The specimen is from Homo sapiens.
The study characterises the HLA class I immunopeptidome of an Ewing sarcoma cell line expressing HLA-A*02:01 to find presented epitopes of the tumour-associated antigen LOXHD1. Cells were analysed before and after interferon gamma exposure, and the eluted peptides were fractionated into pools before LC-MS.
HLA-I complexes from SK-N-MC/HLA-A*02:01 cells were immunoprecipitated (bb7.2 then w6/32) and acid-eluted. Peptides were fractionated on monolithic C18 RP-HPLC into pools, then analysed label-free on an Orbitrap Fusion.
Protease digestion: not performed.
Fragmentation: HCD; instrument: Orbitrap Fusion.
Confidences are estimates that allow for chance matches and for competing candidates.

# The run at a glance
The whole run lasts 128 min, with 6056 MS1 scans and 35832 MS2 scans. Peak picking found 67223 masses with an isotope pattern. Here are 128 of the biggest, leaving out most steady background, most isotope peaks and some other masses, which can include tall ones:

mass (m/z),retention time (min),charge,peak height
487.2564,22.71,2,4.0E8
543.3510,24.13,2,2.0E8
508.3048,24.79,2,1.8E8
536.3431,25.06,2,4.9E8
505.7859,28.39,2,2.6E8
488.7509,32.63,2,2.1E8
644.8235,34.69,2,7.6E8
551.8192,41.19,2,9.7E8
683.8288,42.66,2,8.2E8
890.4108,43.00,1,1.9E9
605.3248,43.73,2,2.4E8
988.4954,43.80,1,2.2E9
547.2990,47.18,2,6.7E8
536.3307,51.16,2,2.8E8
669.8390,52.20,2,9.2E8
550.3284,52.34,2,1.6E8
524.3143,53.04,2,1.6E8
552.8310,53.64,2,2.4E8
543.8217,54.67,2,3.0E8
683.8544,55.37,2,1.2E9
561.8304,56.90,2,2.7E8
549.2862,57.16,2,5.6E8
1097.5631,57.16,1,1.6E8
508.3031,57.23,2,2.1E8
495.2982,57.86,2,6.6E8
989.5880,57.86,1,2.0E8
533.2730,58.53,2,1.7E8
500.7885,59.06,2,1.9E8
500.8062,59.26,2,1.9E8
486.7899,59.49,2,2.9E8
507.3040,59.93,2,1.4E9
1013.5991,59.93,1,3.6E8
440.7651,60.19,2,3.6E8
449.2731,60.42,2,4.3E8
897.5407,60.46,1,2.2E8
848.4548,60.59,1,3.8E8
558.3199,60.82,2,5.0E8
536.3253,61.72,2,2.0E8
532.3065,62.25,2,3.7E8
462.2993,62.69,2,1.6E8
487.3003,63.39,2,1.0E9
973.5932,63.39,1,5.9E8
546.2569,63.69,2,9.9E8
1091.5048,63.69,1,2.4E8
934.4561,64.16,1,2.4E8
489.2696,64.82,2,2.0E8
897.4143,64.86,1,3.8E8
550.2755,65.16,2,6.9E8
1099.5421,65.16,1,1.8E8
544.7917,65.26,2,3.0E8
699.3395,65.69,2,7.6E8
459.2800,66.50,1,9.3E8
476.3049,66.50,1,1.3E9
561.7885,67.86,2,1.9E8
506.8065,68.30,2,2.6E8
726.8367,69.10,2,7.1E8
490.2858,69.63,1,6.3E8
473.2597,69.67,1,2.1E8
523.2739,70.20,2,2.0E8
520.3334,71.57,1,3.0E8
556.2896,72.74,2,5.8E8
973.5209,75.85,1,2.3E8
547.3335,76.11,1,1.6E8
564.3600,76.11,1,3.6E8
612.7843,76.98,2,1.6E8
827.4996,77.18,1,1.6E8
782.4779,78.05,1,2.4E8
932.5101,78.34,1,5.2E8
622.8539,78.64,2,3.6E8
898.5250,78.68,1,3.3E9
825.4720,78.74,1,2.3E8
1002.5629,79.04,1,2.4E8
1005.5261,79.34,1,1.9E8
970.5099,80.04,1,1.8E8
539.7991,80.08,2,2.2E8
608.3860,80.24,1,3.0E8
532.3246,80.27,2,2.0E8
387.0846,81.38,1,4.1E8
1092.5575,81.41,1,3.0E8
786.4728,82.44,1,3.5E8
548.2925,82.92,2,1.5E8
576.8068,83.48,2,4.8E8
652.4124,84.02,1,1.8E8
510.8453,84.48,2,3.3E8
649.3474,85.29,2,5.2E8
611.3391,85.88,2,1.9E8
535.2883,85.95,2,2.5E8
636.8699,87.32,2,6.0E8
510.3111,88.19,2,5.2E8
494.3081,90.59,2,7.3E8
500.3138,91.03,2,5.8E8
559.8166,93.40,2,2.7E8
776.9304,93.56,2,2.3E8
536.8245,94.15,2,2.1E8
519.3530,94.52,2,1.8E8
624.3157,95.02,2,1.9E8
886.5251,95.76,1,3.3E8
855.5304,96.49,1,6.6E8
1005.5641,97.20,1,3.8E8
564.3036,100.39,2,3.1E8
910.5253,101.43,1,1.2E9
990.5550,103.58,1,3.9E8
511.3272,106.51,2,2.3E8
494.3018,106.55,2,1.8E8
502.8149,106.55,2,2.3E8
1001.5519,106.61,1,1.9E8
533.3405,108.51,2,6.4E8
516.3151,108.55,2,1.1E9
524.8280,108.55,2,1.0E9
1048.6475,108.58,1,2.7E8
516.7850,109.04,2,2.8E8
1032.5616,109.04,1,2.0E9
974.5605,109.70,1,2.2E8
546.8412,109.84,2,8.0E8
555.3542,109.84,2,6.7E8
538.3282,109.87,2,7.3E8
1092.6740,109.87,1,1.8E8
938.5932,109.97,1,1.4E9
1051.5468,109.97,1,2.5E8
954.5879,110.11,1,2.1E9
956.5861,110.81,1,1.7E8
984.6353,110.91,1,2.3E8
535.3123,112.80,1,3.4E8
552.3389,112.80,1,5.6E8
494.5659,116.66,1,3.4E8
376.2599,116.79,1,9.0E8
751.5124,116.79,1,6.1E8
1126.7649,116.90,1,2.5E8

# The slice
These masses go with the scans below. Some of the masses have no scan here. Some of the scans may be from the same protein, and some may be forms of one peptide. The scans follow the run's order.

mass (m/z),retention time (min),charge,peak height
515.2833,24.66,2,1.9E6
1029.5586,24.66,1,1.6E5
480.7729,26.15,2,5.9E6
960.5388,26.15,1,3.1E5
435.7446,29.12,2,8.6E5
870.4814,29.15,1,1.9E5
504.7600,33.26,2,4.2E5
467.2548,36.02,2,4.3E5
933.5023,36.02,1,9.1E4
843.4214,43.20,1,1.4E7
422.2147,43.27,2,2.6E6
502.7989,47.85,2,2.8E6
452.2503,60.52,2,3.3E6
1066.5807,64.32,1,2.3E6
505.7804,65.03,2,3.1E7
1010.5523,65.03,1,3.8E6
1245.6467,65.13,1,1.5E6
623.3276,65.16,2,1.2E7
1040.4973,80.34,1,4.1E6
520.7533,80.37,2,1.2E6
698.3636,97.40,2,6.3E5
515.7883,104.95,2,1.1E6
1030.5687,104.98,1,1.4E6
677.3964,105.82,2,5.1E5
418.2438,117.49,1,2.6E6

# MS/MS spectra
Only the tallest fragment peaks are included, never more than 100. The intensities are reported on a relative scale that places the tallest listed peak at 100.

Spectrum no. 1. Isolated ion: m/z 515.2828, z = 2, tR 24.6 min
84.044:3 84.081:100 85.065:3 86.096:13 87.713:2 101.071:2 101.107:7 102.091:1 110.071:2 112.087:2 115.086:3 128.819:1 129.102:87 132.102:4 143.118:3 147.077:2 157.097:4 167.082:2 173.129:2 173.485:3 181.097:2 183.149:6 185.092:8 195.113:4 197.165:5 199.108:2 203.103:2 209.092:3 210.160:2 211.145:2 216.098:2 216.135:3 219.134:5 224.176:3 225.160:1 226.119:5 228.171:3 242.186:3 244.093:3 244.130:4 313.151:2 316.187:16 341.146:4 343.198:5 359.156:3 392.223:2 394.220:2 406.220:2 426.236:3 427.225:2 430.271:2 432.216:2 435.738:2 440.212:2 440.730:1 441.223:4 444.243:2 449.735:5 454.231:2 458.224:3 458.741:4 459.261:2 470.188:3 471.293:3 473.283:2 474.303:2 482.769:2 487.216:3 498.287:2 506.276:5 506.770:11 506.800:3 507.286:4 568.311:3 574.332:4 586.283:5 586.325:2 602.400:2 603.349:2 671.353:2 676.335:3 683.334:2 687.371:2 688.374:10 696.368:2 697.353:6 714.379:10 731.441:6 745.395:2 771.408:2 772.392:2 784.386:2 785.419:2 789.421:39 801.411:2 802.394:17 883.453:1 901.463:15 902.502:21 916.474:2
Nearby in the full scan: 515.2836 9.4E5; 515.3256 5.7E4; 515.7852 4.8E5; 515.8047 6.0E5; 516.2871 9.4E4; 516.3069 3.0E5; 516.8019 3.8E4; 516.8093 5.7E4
Best match: KVDKDQPSI
Certainty: secure, 99%
Protein: F-box only protein 34 (FBXO34, Q9NWN3)
What each peak is:
84.04  imm Q-NH3
84.08  imm K-NH3
86.10  imm L/I
101.07  imm Q
101.11  a1
132.10  y1
210.16  b2-H2O
211.15  b2-NH3
219.13  y2
228.17  b2
313.15  int QPS
316.19  y3
341.15  int DQP
343.20  b3
359.16  int DKD
406.22  b7++
426.24  y4-H2O
440.73  b8-H2O++
441.22  b8-NH3++
444.24  y4
449.74  b8++
458.22  int VDKD
471.29  b4
487.22  int DKDQ
506.28  prec-H2O++
506.77  prec-NH3++
568.31  b5-H2O
586.33  b5
687.37  y6
696.37  b6-H2O
697.35  b6-NH3
714.38  b6
784.39  y7-H2O
802.39  y7
883.45  y8-H2O
901.46  y8

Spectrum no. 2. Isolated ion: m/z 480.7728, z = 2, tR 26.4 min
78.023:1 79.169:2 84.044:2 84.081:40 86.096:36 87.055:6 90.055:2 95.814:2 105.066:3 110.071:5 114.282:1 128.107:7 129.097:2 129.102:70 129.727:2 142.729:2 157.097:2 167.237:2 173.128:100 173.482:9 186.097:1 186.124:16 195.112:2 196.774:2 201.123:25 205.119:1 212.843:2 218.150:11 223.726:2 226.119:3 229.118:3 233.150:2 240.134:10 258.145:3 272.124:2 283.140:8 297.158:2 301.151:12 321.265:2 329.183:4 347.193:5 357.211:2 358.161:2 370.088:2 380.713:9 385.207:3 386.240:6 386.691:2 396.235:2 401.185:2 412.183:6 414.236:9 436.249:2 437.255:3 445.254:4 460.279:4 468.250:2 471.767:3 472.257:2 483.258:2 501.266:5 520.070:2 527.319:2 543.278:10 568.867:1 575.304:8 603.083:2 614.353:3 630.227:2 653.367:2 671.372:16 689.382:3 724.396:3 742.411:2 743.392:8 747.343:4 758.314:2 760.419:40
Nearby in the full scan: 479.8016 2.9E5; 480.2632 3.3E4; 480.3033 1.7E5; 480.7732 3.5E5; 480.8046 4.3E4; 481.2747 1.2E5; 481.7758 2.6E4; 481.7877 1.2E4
Best match: SIGKDIEKA
Certainty: secure, 99%
Protein: Small ribosomal subunit protein eS1 (RPS3A, P61247)
What each peak is:
84.04  imm E-H2O
84.08  imm K-NH3
86.10  imm L/I
90.06  y1
173.13  a2
186.12  int GK
201.12  b2
218.15  y2
229.12  int DI
240.13  b3-H2O
258.15  b3
301.15  int GKD
329.18  y3-H2O
347.19  y3
357.21  int KDI
358.16  int DIE
380.71  y7++
386.24  b4
414.24  int IGKD
436.25  b8++
437.26  y8++
460.28  y4
471.77  prec-H2O++
472.26  prec-NH3++
483.26  b5-H2O
501.27  b5
575.30  y5
614.35  b6
742.41  y7-H2O
743.39  b7
760.42  y7

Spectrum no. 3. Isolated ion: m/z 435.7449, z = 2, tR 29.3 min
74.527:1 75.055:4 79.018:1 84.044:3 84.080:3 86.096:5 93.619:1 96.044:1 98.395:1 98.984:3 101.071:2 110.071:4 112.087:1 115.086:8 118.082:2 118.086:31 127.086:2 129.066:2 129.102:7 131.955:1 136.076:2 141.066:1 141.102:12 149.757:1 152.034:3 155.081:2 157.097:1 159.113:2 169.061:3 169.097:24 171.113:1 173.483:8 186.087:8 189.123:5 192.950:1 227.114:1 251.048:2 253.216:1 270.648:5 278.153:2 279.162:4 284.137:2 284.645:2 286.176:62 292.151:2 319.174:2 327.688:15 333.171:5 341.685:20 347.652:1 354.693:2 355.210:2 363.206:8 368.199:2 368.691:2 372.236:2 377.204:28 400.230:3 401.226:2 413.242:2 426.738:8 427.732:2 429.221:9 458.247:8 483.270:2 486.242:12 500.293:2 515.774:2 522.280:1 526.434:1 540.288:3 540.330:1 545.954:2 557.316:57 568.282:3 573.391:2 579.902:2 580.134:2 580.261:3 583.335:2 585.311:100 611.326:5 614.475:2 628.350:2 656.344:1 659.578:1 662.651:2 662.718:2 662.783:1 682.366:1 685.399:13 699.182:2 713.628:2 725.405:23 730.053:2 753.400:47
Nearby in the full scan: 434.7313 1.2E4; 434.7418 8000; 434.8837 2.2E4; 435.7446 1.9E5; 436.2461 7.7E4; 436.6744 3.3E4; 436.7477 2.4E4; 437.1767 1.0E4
Best match: GQSRGVPAV
Certainty: secure, 99%
Protein: F-box only protein 34 (FBXO34, Q9NWN3)
What each peak is:
84.04  imm Q-NH3
101.07  imm Q
112.09  imm R-NH3
118.09  y1
129.10  int GV-CO
141.10  int PA-CO
157.10  int GV
169.06  b2-NH3
169.10  int PA
171.11  y2-H2O
186.09  b2
189.12  y2
284.65  b6-NH3++
286.18  y3
333.17  b7-NH3++
341.69  b7++
368.20  b8-H2O++
368.69  b8-NH3++
377.20  b8++
400.23  int SRGV
401.23  a4
426.74  prec-H2O++
429.22  b4
458.25  a5
486.24  b5
557.32  a6
568.28  b6-NH3
585.31  b6
682.37  b7
685.40  y7
725.41  a8
753.40  b8

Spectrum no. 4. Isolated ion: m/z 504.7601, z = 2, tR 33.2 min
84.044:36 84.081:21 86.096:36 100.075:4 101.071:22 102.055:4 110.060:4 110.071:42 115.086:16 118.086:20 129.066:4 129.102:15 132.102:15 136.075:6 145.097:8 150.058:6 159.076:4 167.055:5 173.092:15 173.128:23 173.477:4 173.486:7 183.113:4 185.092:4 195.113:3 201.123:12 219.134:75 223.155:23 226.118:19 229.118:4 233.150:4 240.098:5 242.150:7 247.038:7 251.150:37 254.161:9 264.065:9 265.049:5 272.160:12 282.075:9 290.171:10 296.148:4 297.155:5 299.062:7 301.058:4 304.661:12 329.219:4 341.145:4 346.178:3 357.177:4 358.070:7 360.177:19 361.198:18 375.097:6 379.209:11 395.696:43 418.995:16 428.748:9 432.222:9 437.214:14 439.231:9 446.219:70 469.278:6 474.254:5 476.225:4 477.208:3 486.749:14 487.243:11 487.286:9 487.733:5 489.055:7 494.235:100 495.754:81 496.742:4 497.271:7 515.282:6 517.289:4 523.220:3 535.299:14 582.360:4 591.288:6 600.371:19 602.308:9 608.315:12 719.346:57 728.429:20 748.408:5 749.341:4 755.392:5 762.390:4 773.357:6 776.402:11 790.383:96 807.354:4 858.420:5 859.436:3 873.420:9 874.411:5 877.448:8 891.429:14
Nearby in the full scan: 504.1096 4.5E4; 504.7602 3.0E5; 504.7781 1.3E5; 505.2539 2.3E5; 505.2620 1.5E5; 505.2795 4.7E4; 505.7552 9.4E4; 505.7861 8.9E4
Best match: HLQDPQATV
Certainty: secure, 99%
Protein: Maestro heat-like repeat-containing protein family member 1 (MROH1, Q8NDA8)
What each peak is:
84.04  imm Q-NH3
86.10  imm L/I
100.08  y1-H2O
101.07  imm Q
110.07  imm H
118.09  y1
145.10  int AT-CO
173.09  int AT
201.12  y2-H2O
219.13  y2
223.16  a2
226.12  int PQ
242.15  int LQ
251.15  b2
272.16  y3-H2O
290.17  y3
296.15  b5++
297.16  int PQA
341.15  int QDP
357.18  int LQD
360.18  b6++
361.20  b3-H2O
379.21  b3
395.70  b7++
437.21  b8-H2O++
446.22  b8++
476.23  b4-H2O
477.21  b4-NH3
494.24  b4
495.75  prec-H2O++
497.27  y5-H2O
515.28  y5
591.29  b5
719.35  b6
762.39  a7
773.36  b7-NH3
790.38  b7
873.42  b8-H2O
874.41  b8-NH3
891.43  b8

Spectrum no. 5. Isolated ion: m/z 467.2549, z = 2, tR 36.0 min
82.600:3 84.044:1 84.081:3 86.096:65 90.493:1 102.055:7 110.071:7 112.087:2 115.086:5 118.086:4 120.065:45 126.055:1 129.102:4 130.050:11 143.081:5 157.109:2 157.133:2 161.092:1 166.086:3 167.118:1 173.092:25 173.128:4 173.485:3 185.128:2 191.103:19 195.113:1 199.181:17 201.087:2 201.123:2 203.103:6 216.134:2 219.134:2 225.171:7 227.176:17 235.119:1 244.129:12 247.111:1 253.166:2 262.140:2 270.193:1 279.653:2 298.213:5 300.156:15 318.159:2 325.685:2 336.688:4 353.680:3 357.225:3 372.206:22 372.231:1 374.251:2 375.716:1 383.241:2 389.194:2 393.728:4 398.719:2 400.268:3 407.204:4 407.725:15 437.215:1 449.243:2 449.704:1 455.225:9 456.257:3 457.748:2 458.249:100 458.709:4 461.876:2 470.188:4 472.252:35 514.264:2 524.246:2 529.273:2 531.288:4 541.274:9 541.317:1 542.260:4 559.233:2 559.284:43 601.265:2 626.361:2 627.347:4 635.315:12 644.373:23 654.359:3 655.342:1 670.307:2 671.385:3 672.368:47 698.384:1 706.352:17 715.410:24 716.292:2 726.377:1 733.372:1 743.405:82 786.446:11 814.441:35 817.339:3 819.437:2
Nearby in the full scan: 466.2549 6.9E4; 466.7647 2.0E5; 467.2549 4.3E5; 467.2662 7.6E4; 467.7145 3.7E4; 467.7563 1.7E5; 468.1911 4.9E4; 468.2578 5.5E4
Best match: RLSDSIAAT
Certainty: secure, 99%
Protein: Thyroid receptor-interacting protein 11 (TRIP11, Q15643)
What each peak is:
86.10  imm L/I
102.06  y1-H2O
112.09  imm R-NH3
115.09  int AA-CO
120.07  y1
143.08  int AA
157.13  int IA-CO
173.09  y2-H2O
173.13  int LS-CO
185.13  int IA
191.10  y2
201.12  int LS
244.13  y3-H2O
253.17  b2-NH3
262.14  y3
270.19  b2
336.69  b6++
357.23  b3
372.21  b7++
398.72  b8-H2O++
407.73  b8++
455.23  b4-NH3
458.25  prec-H2O++
472.25  b4
531.29  a5
541.27  b5-H2O
542.26  b5-NH3
559.28  b5
644.37  a6
654.36  b6-H2O
655.34  b6-NH3
672.37  b6
715.41  a7
726.38  b7-NH3
743.41  b7
786.45  a8
814.44  b8

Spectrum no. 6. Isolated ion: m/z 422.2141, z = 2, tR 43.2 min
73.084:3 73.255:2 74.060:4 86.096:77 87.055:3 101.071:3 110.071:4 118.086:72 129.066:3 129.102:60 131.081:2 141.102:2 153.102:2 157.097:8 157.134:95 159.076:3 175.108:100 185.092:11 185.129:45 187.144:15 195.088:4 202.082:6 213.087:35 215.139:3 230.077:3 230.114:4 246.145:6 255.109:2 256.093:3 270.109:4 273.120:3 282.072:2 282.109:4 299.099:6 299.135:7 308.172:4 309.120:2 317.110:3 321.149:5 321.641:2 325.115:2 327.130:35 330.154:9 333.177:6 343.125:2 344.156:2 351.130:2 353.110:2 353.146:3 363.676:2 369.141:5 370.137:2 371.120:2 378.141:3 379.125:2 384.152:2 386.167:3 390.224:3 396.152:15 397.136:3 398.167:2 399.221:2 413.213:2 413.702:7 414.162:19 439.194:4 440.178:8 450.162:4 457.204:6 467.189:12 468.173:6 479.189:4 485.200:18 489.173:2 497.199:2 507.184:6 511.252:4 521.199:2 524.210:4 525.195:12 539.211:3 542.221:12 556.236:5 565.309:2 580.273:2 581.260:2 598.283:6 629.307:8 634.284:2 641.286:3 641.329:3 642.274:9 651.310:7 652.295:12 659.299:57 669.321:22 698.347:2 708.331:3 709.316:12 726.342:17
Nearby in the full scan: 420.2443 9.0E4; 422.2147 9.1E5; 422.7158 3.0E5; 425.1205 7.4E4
Best match: ALPDNSAGV
Certainty: secure, 99%
Protein: Thyroid receptor-interacting protein 11 (TRIP11, Q15643)
What each peak is:
86.10  imm L/I
87.06  imm N
101.07  int AG-CO
118.09  y1
129.07  int AG
131.08  int SA-CO
157.10  y2-H2O
157.13  a2
159.08  int SA
175.11  y2
185.09  int PD-CO
185.13  b2
202.08  int NS
213.09  int PD
230.08  int DN
246.15  y3
255.11  int NSA-H2O
273.12  int NSA
299.10  int DNS-H2O
317.11  int DNS
327.13  int PDN
333.18  y4
413.21  prec-H2O++
413.70  prec-NH3++
414.16  int PDNS
485.20  int PDNSA
511.25  b5
542.22  int PDNSAG
580.27  b6-H2O
581.26  b6-NH3
598.28  b6
641.29  y7-H2O
641.33  a7
642.27  y7-NH3
651.31  b7-H2O
652.30  b7-NH3
659.30  y7
669.32  b7
698.35  a8
708.33  b8-H2O
709.32  b8-NH3
726.34  b8

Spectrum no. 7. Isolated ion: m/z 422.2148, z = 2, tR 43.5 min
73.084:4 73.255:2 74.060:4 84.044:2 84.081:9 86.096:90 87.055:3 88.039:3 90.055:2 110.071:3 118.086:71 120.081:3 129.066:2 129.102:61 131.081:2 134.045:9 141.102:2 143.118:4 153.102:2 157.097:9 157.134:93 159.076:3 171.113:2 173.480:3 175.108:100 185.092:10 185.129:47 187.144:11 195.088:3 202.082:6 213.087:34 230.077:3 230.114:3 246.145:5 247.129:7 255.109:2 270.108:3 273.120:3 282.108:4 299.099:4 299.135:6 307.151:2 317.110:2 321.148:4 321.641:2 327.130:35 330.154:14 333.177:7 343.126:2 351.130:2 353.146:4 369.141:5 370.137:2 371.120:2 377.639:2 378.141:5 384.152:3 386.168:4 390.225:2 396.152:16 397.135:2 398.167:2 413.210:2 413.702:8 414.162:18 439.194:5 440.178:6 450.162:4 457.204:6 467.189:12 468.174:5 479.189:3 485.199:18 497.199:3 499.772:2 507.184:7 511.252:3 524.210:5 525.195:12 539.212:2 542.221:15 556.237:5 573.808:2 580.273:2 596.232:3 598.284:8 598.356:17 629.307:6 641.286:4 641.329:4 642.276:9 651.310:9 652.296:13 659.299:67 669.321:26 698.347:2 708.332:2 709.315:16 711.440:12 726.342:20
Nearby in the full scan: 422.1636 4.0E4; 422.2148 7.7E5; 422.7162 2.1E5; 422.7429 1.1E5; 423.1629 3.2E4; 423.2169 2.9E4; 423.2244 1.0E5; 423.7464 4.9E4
The same precursor as scan 6 and at about the same time. Shared peaks include that scan's b6, b7, b8, y1, y2, y3, y4 and y7.
Best match: ALPDNSAGV
Certainty: secure, 99%
Protein: Thyroid receptor-interacting protein 11 (TRIP11, Q15643)
What each peak is:
86.10  imm L/I
87.06  imm N
88.04  imm D
118.09  y1
129.07  int AG
131.08  int SA-CO
157.10  y2-H2O
157.13  a2
159.08  int SA
175.11  y2
185.09  int PD-CO
185.13  b2
202.08  int NS
213.09  int PD
230.08  int DN
246.15  y3
255.11  int NSA-H2O
273.12  int NSA
299.10  int DNS-H2O
317.11  int DNS
327.13  int PDN
333.18  y4
413.21  prec-H2O++
413.70  prec-NH3++
414.16  int PDNS
485.20  int PDNSA
511.25  b5
542.22  int PDNSAG
580.27  b6-H2O
598.28  b6
641.29  y7-H2O
641.33  a7
642.28  y7-NH3
651.31  b7-H2O
652.30  b7-NH3
659.30  y7
669.32  b7
698.35  a8
708.33  b8-H2O
709.32  b8-NH3
726.34  b8

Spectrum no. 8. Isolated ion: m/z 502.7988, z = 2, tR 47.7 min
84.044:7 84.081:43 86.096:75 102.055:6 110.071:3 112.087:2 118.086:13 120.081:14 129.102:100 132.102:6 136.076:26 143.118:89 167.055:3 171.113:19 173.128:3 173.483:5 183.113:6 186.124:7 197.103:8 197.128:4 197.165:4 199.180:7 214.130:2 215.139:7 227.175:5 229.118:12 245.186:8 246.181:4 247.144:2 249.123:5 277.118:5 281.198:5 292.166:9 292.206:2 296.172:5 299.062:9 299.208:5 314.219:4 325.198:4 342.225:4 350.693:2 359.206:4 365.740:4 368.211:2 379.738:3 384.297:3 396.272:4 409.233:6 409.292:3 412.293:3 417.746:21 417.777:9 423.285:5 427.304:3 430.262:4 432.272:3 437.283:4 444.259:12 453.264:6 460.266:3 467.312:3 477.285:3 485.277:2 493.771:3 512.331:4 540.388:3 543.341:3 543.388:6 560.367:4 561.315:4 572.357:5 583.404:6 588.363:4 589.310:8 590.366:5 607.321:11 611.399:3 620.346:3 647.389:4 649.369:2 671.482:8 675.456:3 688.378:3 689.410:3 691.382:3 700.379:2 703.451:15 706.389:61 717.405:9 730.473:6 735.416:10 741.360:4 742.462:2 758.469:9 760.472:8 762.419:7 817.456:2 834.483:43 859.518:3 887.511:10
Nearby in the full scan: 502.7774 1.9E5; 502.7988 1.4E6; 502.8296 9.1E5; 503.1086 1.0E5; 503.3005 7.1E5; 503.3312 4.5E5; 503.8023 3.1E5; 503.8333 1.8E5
Best match: GLKGRVFEV
Certainty: secure, 99%
Protein: Small ribosomal subunit protein eS1 (RPS3A, P61247)
What each peak is:
84.04  imm E-H2O
84.08  imm K-NH3
86.10  imm L/I
102.06  imm E
112.09  imm R-NH3
118.09  y1
120.08  imm F
143.12  a2
171.11  b2
186.12  int KG
214.13  int GR
229.12  y2-H2O
247.14  int VF
249.12  int FE-CO
277.12  int FE
281.20  b3-H2O
299.21  b3
342.23  int KGR
379.74  b7++
409.23  y7-NH3++
417.75  y7++
444.26  b8++
460.27  int GRVF
512.33  b5
583.40  a6
611.40  b6
649.37  y5
688.38  y6-H2O
706.39  y6
730.47  a7
758.47  b7
817.46  y7-NH3
834.48  y7
859.52  a8
887.51  b8

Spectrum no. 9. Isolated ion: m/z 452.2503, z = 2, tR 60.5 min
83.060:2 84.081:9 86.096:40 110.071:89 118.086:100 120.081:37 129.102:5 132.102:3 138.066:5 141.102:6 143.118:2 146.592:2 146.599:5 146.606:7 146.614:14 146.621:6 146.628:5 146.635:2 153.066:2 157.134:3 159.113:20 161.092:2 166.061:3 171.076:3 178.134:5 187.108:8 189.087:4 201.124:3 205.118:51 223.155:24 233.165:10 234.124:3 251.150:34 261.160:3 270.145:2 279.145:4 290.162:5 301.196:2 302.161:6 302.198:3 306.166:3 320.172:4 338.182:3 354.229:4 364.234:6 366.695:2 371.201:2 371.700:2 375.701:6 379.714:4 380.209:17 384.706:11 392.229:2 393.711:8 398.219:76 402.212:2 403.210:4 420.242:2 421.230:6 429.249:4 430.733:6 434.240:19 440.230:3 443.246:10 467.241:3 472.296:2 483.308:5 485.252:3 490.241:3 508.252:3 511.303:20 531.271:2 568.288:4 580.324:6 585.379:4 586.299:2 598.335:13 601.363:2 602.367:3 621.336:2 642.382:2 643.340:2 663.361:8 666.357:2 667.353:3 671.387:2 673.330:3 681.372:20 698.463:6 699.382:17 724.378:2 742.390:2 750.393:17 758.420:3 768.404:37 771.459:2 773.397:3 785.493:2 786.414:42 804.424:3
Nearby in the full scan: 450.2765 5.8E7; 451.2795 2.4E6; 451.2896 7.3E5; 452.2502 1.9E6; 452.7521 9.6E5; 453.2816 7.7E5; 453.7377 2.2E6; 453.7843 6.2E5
Best match: HLFSTISV
Certainty: secure, 99%
Protein: Dynein axonemal heavy chain 2 (DNAH2, Q9P225)
What each peak is:
86.10  imm L/I
110.07  imm H
118.09  y1
120.08  imm F
161.09  int ST-CO
171.08  int ST-H2O
187.11  y2-H2O
189.09  int ST
201.12  int IS
205.12  y2
223.16  a2
233.17  int LF-CO
234.12  b4-H2O++
251.15  b2
261.16  int LF
380.21  b3-H2O
384.71  b7-H2O++
393.71  b7++
398.22  b3
443.25  prec-H2O++
467.24  b4-H2O
485.25  b4
568.29  b5-H2O
586.30  b5
671.39  a6
681.37  b6-H2O
699.38  b6
758.42  a7
768.40  b7-H2O
786.41  b7

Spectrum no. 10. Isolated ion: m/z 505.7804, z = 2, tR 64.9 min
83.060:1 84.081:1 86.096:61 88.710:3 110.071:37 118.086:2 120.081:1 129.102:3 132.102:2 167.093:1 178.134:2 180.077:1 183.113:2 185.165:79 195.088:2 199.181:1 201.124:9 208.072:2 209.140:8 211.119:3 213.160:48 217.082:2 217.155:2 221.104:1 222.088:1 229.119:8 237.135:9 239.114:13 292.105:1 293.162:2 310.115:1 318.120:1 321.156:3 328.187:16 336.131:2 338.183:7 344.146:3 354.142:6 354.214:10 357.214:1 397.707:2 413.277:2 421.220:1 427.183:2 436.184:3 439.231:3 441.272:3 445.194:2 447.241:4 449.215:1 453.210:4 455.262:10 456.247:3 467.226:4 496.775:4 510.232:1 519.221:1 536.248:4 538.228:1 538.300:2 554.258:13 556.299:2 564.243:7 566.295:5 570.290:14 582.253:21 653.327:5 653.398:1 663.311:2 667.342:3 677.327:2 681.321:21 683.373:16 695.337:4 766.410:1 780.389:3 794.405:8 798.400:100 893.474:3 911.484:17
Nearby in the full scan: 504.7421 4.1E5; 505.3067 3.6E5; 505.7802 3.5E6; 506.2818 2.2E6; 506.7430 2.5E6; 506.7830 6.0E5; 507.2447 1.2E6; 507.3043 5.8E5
Best match: VLDLDTHVV
Certainty: secure, 99%
Protein: Immediate early response gene 5-like protein (IER5L, Q5T953)
What each peak is:
86.10  imm L/I
110.07  imm H
118.09  y1
185.17  a2
201.12  int LD-CO
209.14  int HV-CO
211.12  int TH-CO
213.16  b2
217.08  int DT
217.16  y2
221.10  int TH-H2O
229.12  int LD
237.14  int HV
239.11  int TH
328.19  b3
336.13  int DTH-H2O
338.18  int THV
344.15  int DLD
354.14  int DTH
354.21  y3
397.71  b7++
413.28  a4
441.27  b4
445.19  int DLDT
447.24  b8++
453.21  int DTHV
455.26  y4
456.25  y8++
467.23  int LDTH
496.78  prec-H2O++
556.30  b5
570.29  y5
683.37  y6
766.41  a7
780.39  y7-H2O
794.41  b7
798.40  y7
893.47  b8
911.48  y8

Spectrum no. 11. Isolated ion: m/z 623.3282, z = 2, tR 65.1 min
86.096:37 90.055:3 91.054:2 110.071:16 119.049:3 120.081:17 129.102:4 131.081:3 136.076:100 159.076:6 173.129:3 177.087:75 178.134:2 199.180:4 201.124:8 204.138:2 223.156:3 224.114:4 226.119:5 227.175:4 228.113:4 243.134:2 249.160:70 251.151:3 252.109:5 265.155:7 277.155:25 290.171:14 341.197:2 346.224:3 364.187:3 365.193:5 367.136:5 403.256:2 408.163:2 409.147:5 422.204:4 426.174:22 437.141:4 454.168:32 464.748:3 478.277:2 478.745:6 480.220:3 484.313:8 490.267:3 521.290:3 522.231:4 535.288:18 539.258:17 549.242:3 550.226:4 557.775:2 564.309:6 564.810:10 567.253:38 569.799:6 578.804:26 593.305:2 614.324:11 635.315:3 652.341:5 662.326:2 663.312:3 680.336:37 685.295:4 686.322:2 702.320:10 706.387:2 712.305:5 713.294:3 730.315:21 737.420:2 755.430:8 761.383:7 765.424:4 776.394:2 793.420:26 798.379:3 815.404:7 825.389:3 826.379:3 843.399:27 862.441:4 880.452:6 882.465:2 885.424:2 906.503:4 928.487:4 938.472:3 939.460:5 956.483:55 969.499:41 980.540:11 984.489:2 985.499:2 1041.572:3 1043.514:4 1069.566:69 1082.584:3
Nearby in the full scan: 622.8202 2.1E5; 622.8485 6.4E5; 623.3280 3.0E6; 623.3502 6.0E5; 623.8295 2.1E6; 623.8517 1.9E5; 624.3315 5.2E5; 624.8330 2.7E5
Best match: YLSDNHILISA
Certainty: secure, 99%
Protein: CD302 antigen (CD302, Q8IX05)
What each peak is:
86.10  imm L/I
90.06  y1
110.07  imm H
136.08  imm Y
159.08  y2-H2O
173.13  int LS-CO
177.09  y2
199.18  int IL-CO
201.12  int LS
223.16  int HI-CO
224.11  int NH-CO
227.18  int IL
249.16  a2
251.15  int HI
252.11  int NH
277.16  b2
290.17  y3
364.19  b3
365.19  int NHI
367.14  int DNH
403.26  y4
422.20  b7++
454.17  int SDNH
478.28  int NHIL
478.75  b8++
480.22  int DNHI
535.29  b9++
569.80  b10-H2O++
578.80  b10++
614.32  prec-H2O++
702.32  a6
712.31  b6-H2O
713.29  b6-NH3
730.32  b6
815.40  a7
825.39  b7-H2O
826.38  b7-NH3
843.40  b7
882.47  y8
928.49  a8
938.47  b8-H2O
939.46  b8-NH3
956.48  b8
969.50  y9
1041.57  a9
1069.57  b9
1082.58  y10
Looks chimeric with: KLLEPSSPQFV, 2+, precursor 622.85. Ions: y2 265.16, b4 484.31, y4 490.27, b7 755.43, y7 761.38, b9 980.54

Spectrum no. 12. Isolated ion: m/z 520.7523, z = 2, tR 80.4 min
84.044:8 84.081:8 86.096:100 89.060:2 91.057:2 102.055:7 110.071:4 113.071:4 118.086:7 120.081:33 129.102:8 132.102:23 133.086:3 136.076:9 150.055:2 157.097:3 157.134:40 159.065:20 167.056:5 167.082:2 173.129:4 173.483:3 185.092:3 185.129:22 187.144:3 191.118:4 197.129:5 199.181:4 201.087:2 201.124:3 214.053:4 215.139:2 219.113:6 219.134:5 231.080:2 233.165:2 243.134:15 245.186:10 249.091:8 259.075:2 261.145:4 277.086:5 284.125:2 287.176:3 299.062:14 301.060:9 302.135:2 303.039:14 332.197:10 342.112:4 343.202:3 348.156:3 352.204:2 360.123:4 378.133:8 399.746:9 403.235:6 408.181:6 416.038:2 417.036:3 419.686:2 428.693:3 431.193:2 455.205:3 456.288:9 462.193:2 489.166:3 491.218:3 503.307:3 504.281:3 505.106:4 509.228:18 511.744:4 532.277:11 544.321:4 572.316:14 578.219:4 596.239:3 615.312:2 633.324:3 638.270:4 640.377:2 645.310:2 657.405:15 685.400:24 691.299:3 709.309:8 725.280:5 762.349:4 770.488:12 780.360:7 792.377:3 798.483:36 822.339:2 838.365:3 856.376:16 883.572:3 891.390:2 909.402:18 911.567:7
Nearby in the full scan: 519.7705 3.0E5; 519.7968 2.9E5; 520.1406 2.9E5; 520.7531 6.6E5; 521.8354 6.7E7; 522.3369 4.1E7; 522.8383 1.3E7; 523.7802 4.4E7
Best match: ALFAETM[+15.9949]EL
Certainty: secure, 99%
Protein: Protein spire homolog 1 (SPIRE1, Q08AE8)
What each peak is:
84.04  imm E-H2O
86.10  imm L/I
102.06  imm E
120.08  imm F
132.10  y1
157.13  a2
185.13  b2
191.12  int FA-CO
201.09  int AE
219.11  int FA
231.08  int TM[+15.9949]-H2O
243.13  y2-H2O
249.09  int TM[+15.9949]
259.08  int M[+15.9949]E-H2O
261.15  y2
277.09  int M[+15.9949]E
284.13  int AET-H2O
302.14  int AET
332.20  b3
348.16  int FAE
360.12  int ETM[+15.9949]-H2O
378.13  int ETM[+15.9949]
403.24  b4
408.18  y3
491.22  y4-H2O
504.28  a5
509.23  y4
511.74  prec-H2O++
532.28  b5
615.31  b6-H2O
633.32  b6
638.27  y5
645.31  y6-CH4SO
691.30  y6-H2O
709.31  y6
762.35  b7-H2O
780.36  b7
792.38  y7-CH4SO
838.37  y7-H2O
856.38  y7
891.39  b8-H2O
909.40  b8

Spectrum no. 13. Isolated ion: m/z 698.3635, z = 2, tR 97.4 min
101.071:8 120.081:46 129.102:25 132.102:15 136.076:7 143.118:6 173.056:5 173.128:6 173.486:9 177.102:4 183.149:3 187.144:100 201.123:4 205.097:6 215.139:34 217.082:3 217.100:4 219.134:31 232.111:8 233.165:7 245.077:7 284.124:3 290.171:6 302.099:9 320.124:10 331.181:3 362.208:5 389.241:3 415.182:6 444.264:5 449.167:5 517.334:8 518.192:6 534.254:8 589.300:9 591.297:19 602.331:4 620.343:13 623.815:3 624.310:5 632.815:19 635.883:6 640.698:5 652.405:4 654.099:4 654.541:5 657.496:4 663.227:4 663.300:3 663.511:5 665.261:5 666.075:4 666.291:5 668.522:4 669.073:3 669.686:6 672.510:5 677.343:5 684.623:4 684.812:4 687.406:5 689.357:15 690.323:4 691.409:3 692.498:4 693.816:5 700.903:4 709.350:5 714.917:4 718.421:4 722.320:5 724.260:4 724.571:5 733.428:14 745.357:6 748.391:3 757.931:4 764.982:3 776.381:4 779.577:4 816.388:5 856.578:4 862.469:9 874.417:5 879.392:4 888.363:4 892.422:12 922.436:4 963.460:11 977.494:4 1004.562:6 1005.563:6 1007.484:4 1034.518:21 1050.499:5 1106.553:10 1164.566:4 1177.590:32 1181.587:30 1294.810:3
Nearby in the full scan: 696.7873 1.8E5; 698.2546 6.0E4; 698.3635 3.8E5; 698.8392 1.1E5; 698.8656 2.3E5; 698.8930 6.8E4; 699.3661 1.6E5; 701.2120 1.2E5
Best match: TLFGDELCKVASL
Certainty: secure, 99%
Protein: Albumin (ALB, P02769, Bos taurus), a common contaminant
What each peak is:
120.08  imm F
132.10  y1
173.06  int GD
177.10  int FG-CO
187.14  a2
201.12  y2-H2O
205.10  int FG
215.14  b2
217.08  int DE-CO
217.10  int LC
219.13  y2
232.11  int CK
245.08  int DE
290.17  y3
302.10  int GDE
320.12  int FGD
331.18  int CKV
362.21  b3
389.24  y4
415.18  int GDEL
444.26  int LCKV
449.17  int FGDE
517.33  y5
534.25  b5
589.30  b11++
591.30  y11++
602.33  y6-H2O
620.34  y6
623.82  b12-H2O++
632.82  b12++
663.30  b6
689.36  prec-H2O++
733.43  y7
748.39  a7
776.38  b7
862.47  y8
879.39  b8
977.49  y9
1007.48  b9
1034.52  y10
1106.55  b10
1164.57  y11-NH3
1177.59  b11
1181.59  y11

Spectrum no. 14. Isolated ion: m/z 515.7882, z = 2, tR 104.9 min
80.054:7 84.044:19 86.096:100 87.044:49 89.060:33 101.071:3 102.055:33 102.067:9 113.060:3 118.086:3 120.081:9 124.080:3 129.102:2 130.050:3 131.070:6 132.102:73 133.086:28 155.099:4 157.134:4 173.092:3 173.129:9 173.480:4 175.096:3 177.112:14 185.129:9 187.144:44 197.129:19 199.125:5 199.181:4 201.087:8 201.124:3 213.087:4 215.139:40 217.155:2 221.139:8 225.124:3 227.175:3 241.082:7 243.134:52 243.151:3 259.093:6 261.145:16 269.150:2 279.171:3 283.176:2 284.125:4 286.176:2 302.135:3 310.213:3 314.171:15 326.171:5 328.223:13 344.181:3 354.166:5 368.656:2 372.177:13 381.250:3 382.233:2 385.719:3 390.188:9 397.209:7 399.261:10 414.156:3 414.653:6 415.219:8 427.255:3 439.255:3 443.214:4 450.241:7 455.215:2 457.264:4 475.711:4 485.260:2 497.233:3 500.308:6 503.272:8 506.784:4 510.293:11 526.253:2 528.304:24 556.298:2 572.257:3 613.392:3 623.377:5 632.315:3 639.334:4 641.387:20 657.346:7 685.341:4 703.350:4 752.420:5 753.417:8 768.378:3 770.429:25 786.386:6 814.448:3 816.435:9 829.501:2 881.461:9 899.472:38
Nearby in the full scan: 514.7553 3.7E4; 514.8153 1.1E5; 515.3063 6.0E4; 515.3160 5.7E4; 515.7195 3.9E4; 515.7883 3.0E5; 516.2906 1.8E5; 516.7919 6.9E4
Best match: TLIAEIEEL
Certainty: secure, 99%
Protein: Thyroid receptor-interacting protein 11 (TRIP11, Q15643)
What each peak is:
84.04  imm E-H2O
86.10  imm L/I
102.06  imm E
132.10  y1
157.13  int IA-CO
173.09  int AE-CO
185.13  int IA
187.14  a2
197.13  b2-H2O
199.18  int LI-CO
201.09  int AE
215.14  b2
227.18  int LI
241.08  int EE-H2O
243.13  y2-H2O
259.09  int EE
261.15  y2
310.21  b3-H2O
314.17  int IAE
328.22  b3
372.18  y3-H2O
381.25  b4-H2O
390.19  y3
399.26  b4
427.26  int LIAE
443.21  int AEIE
485.26  y4-H2O
500.31  a5
503.27  y4
506.78  prec-H2O++
510.29  b5-H2O
528.30  b5
613.39  a6
623.38  b6-H2O
632.32  y5
641.39  b6
685.34  y6-H2O
703.35  y6
752.42  b7-H2O
770.43  b7
816.44  y7
881.46  b8-H2O
899.47  b8

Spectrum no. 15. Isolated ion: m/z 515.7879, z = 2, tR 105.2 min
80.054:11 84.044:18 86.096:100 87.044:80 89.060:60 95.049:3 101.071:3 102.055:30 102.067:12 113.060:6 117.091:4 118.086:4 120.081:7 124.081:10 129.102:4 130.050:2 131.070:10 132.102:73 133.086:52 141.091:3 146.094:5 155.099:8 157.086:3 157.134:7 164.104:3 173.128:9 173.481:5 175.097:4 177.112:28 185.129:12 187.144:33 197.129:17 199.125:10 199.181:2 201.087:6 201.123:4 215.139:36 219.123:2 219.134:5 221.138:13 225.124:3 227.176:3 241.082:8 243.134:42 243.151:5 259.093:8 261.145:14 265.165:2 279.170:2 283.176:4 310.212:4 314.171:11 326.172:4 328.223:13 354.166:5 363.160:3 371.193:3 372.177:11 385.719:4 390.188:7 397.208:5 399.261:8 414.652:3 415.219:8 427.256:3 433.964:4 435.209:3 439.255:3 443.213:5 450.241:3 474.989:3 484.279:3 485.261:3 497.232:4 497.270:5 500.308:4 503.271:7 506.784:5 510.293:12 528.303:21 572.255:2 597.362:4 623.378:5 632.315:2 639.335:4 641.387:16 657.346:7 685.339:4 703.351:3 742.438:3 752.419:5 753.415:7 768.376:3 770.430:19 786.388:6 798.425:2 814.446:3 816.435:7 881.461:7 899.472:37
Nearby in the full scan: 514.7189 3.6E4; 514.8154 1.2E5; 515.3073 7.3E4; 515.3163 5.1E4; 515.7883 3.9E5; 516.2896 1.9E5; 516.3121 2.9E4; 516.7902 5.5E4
Same precursor as scan 14 and at about the same time. Shared peaks include scan 14's b8, y1, y2, y3, y4, y5, y6 and y7.
Best match: TLIAEIEEL
Certainty: secure, 99%
Protein: Thyroid receptor-interacting protein 11 (TRIP11, Q15643)
What each peak is:
84.04  imm E-H2O
86.10  imm L/I
102.06  imm E
132.10  y1
157.13  int IA-CO
185.13  int IA
187.14  a2
197.13  b2-H2O
199.18  int LI-CO
201.09  int AE
215.14  b2
227.18  int LI
241.08  int EE-H2O
243.13  y2-H2O
259.09  int EE
261.15  y2
310.21  b3-H2O
314.17  int IAE
328.22  b3
372.18  y3-H2O
390.19  y3
399.26  b4
427.26  int LIAE
443.21  int AEIE
485.26  y4-H2O
500.31  a5
503.27  y4
506.78  prec-H2O++
510.29  b5-H2O
528.30  b5
623.38  b6-H2O
632.32  y5
641.39  b6
685.34  y6-H2O
703.35  y6
742.44  a7
752.42  b7-H2O
770.43  b7
798.43  y7-H2O
816.44  y7
881.46  b8-H2O
899.47  b8

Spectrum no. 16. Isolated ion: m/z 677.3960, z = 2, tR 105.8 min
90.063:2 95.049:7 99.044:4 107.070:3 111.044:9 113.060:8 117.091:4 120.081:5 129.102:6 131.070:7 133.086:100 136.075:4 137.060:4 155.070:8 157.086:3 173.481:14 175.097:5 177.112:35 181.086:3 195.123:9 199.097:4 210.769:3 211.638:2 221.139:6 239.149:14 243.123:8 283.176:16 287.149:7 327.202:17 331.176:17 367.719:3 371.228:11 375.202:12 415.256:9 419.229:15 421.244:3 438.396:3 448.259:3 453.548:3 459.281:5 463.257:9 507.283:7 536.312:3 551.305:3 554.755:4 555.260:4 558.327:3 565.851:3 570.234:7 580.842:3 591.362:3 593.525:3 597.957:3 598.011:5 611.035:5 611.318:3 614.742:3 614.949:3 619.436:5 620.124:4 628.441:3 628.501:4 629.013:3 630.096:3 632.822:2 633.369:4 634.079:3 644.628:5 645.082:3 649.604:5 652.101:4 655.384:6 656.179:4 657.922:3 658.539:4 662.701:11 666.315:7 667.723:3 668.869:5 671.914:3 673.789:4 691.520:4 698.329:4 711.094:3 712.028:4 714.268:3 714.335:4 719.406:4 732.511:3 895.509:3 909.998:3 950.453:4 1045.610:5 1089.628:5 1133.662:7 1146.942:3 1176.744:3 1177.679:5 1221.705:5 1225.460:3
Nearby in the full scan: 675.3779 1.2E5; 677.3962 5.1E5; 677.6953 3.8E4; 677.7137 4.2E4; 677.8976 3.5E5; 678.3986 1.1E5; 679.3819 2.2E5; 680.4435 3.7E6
Best match: no peptide assigned

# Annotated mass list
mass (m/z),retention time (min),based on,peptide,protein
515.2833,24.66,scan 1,KVDKDQPSI,FBXO34
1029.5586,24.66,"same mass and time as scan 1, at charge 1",KVDKDQPSI,FBXO34
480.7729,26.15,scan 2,SIGKDIEKA,RPS3A
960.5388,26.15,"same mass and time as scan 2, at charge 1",SIGKDIEKA,RPS3A
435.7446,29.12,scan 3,GQSRGVPAV,FBXO34
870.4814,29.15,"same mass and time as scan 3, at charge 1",GQSRGVPAV,FBXO34
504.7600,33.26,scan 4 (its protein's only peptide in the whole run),HLQDPQATV,MROH1 (rests on one peptide)
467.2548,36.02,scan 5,RLSDSIAAT,TRIP11
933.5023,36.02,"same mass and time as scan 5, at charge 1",RLSDSIAAT,TRIP11
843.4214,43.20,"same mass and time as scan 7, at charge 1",ALPDNSAGV,TRIP11
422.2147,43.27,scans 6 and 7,ALPDNSAGV,TRIP11
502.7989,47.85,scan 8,GLKGRVFEV,RPS3A
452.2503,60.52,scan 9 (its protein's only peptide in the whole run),HLFSTISV,DNAH2 (rests on one peptide)
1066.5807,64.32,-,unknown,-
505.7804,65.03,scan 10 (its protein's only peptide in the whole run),VLDLDTHVV,IER5L (rests on one peptide)
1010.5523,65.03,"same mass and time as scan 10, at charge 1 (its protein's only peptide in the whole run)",VLDLDTHVV,IER5L (rests on one peptide)
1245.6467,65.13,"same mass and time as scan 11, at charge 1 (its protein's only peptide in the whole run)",YLSDNHILISA,CD302 (rests on one peptide)
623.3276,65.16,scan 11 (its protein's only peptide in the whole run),YLSDNHILISA,CD302 (rests on one peptide)
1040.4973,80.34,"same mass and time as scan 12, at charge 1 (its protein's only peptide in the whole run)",ALFAETM[+15.9949]EL,SPIRE1 (rests on one peptide)
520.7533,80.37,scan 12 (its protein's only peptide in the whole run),ALFAETM[+15.9949]EL,SPIRE1 (rests on one peptide)
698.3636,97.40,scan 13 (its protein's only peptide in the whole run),TLFGDELCKVASL,"ALB of Bos taurus, a contaminant (rests on one peptide)"
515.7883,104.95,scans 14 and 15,TLIAEIEEL,TRIP11
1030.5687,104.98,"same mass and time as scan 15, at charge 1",TLIAEIEEL,TRIP11
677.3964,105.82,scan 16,unknown,-
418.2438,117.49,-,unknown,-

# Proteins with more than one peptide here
- Scans 1 and 3: 2 peptides of F-box only protein 34 (FBXO34, Q9NWN3). These scans cover residues 240-248 and 462-470 of its 711 residues.
- Scans 2 and 8: 2 peptides of Small ribosomal subunit protein eS1 (RPS3A, P61247). These scans cover residues 61-69 and 192-200 of its 264 residues.
- Scans 5, 6, 7, 14 and 15: 3 peptides of Thyroid receptor-interacting protein 11 (TRIP11, Q15643). These scans cover residues 492-500, 1372-1380 and 1963-1971 of its 1979 residues.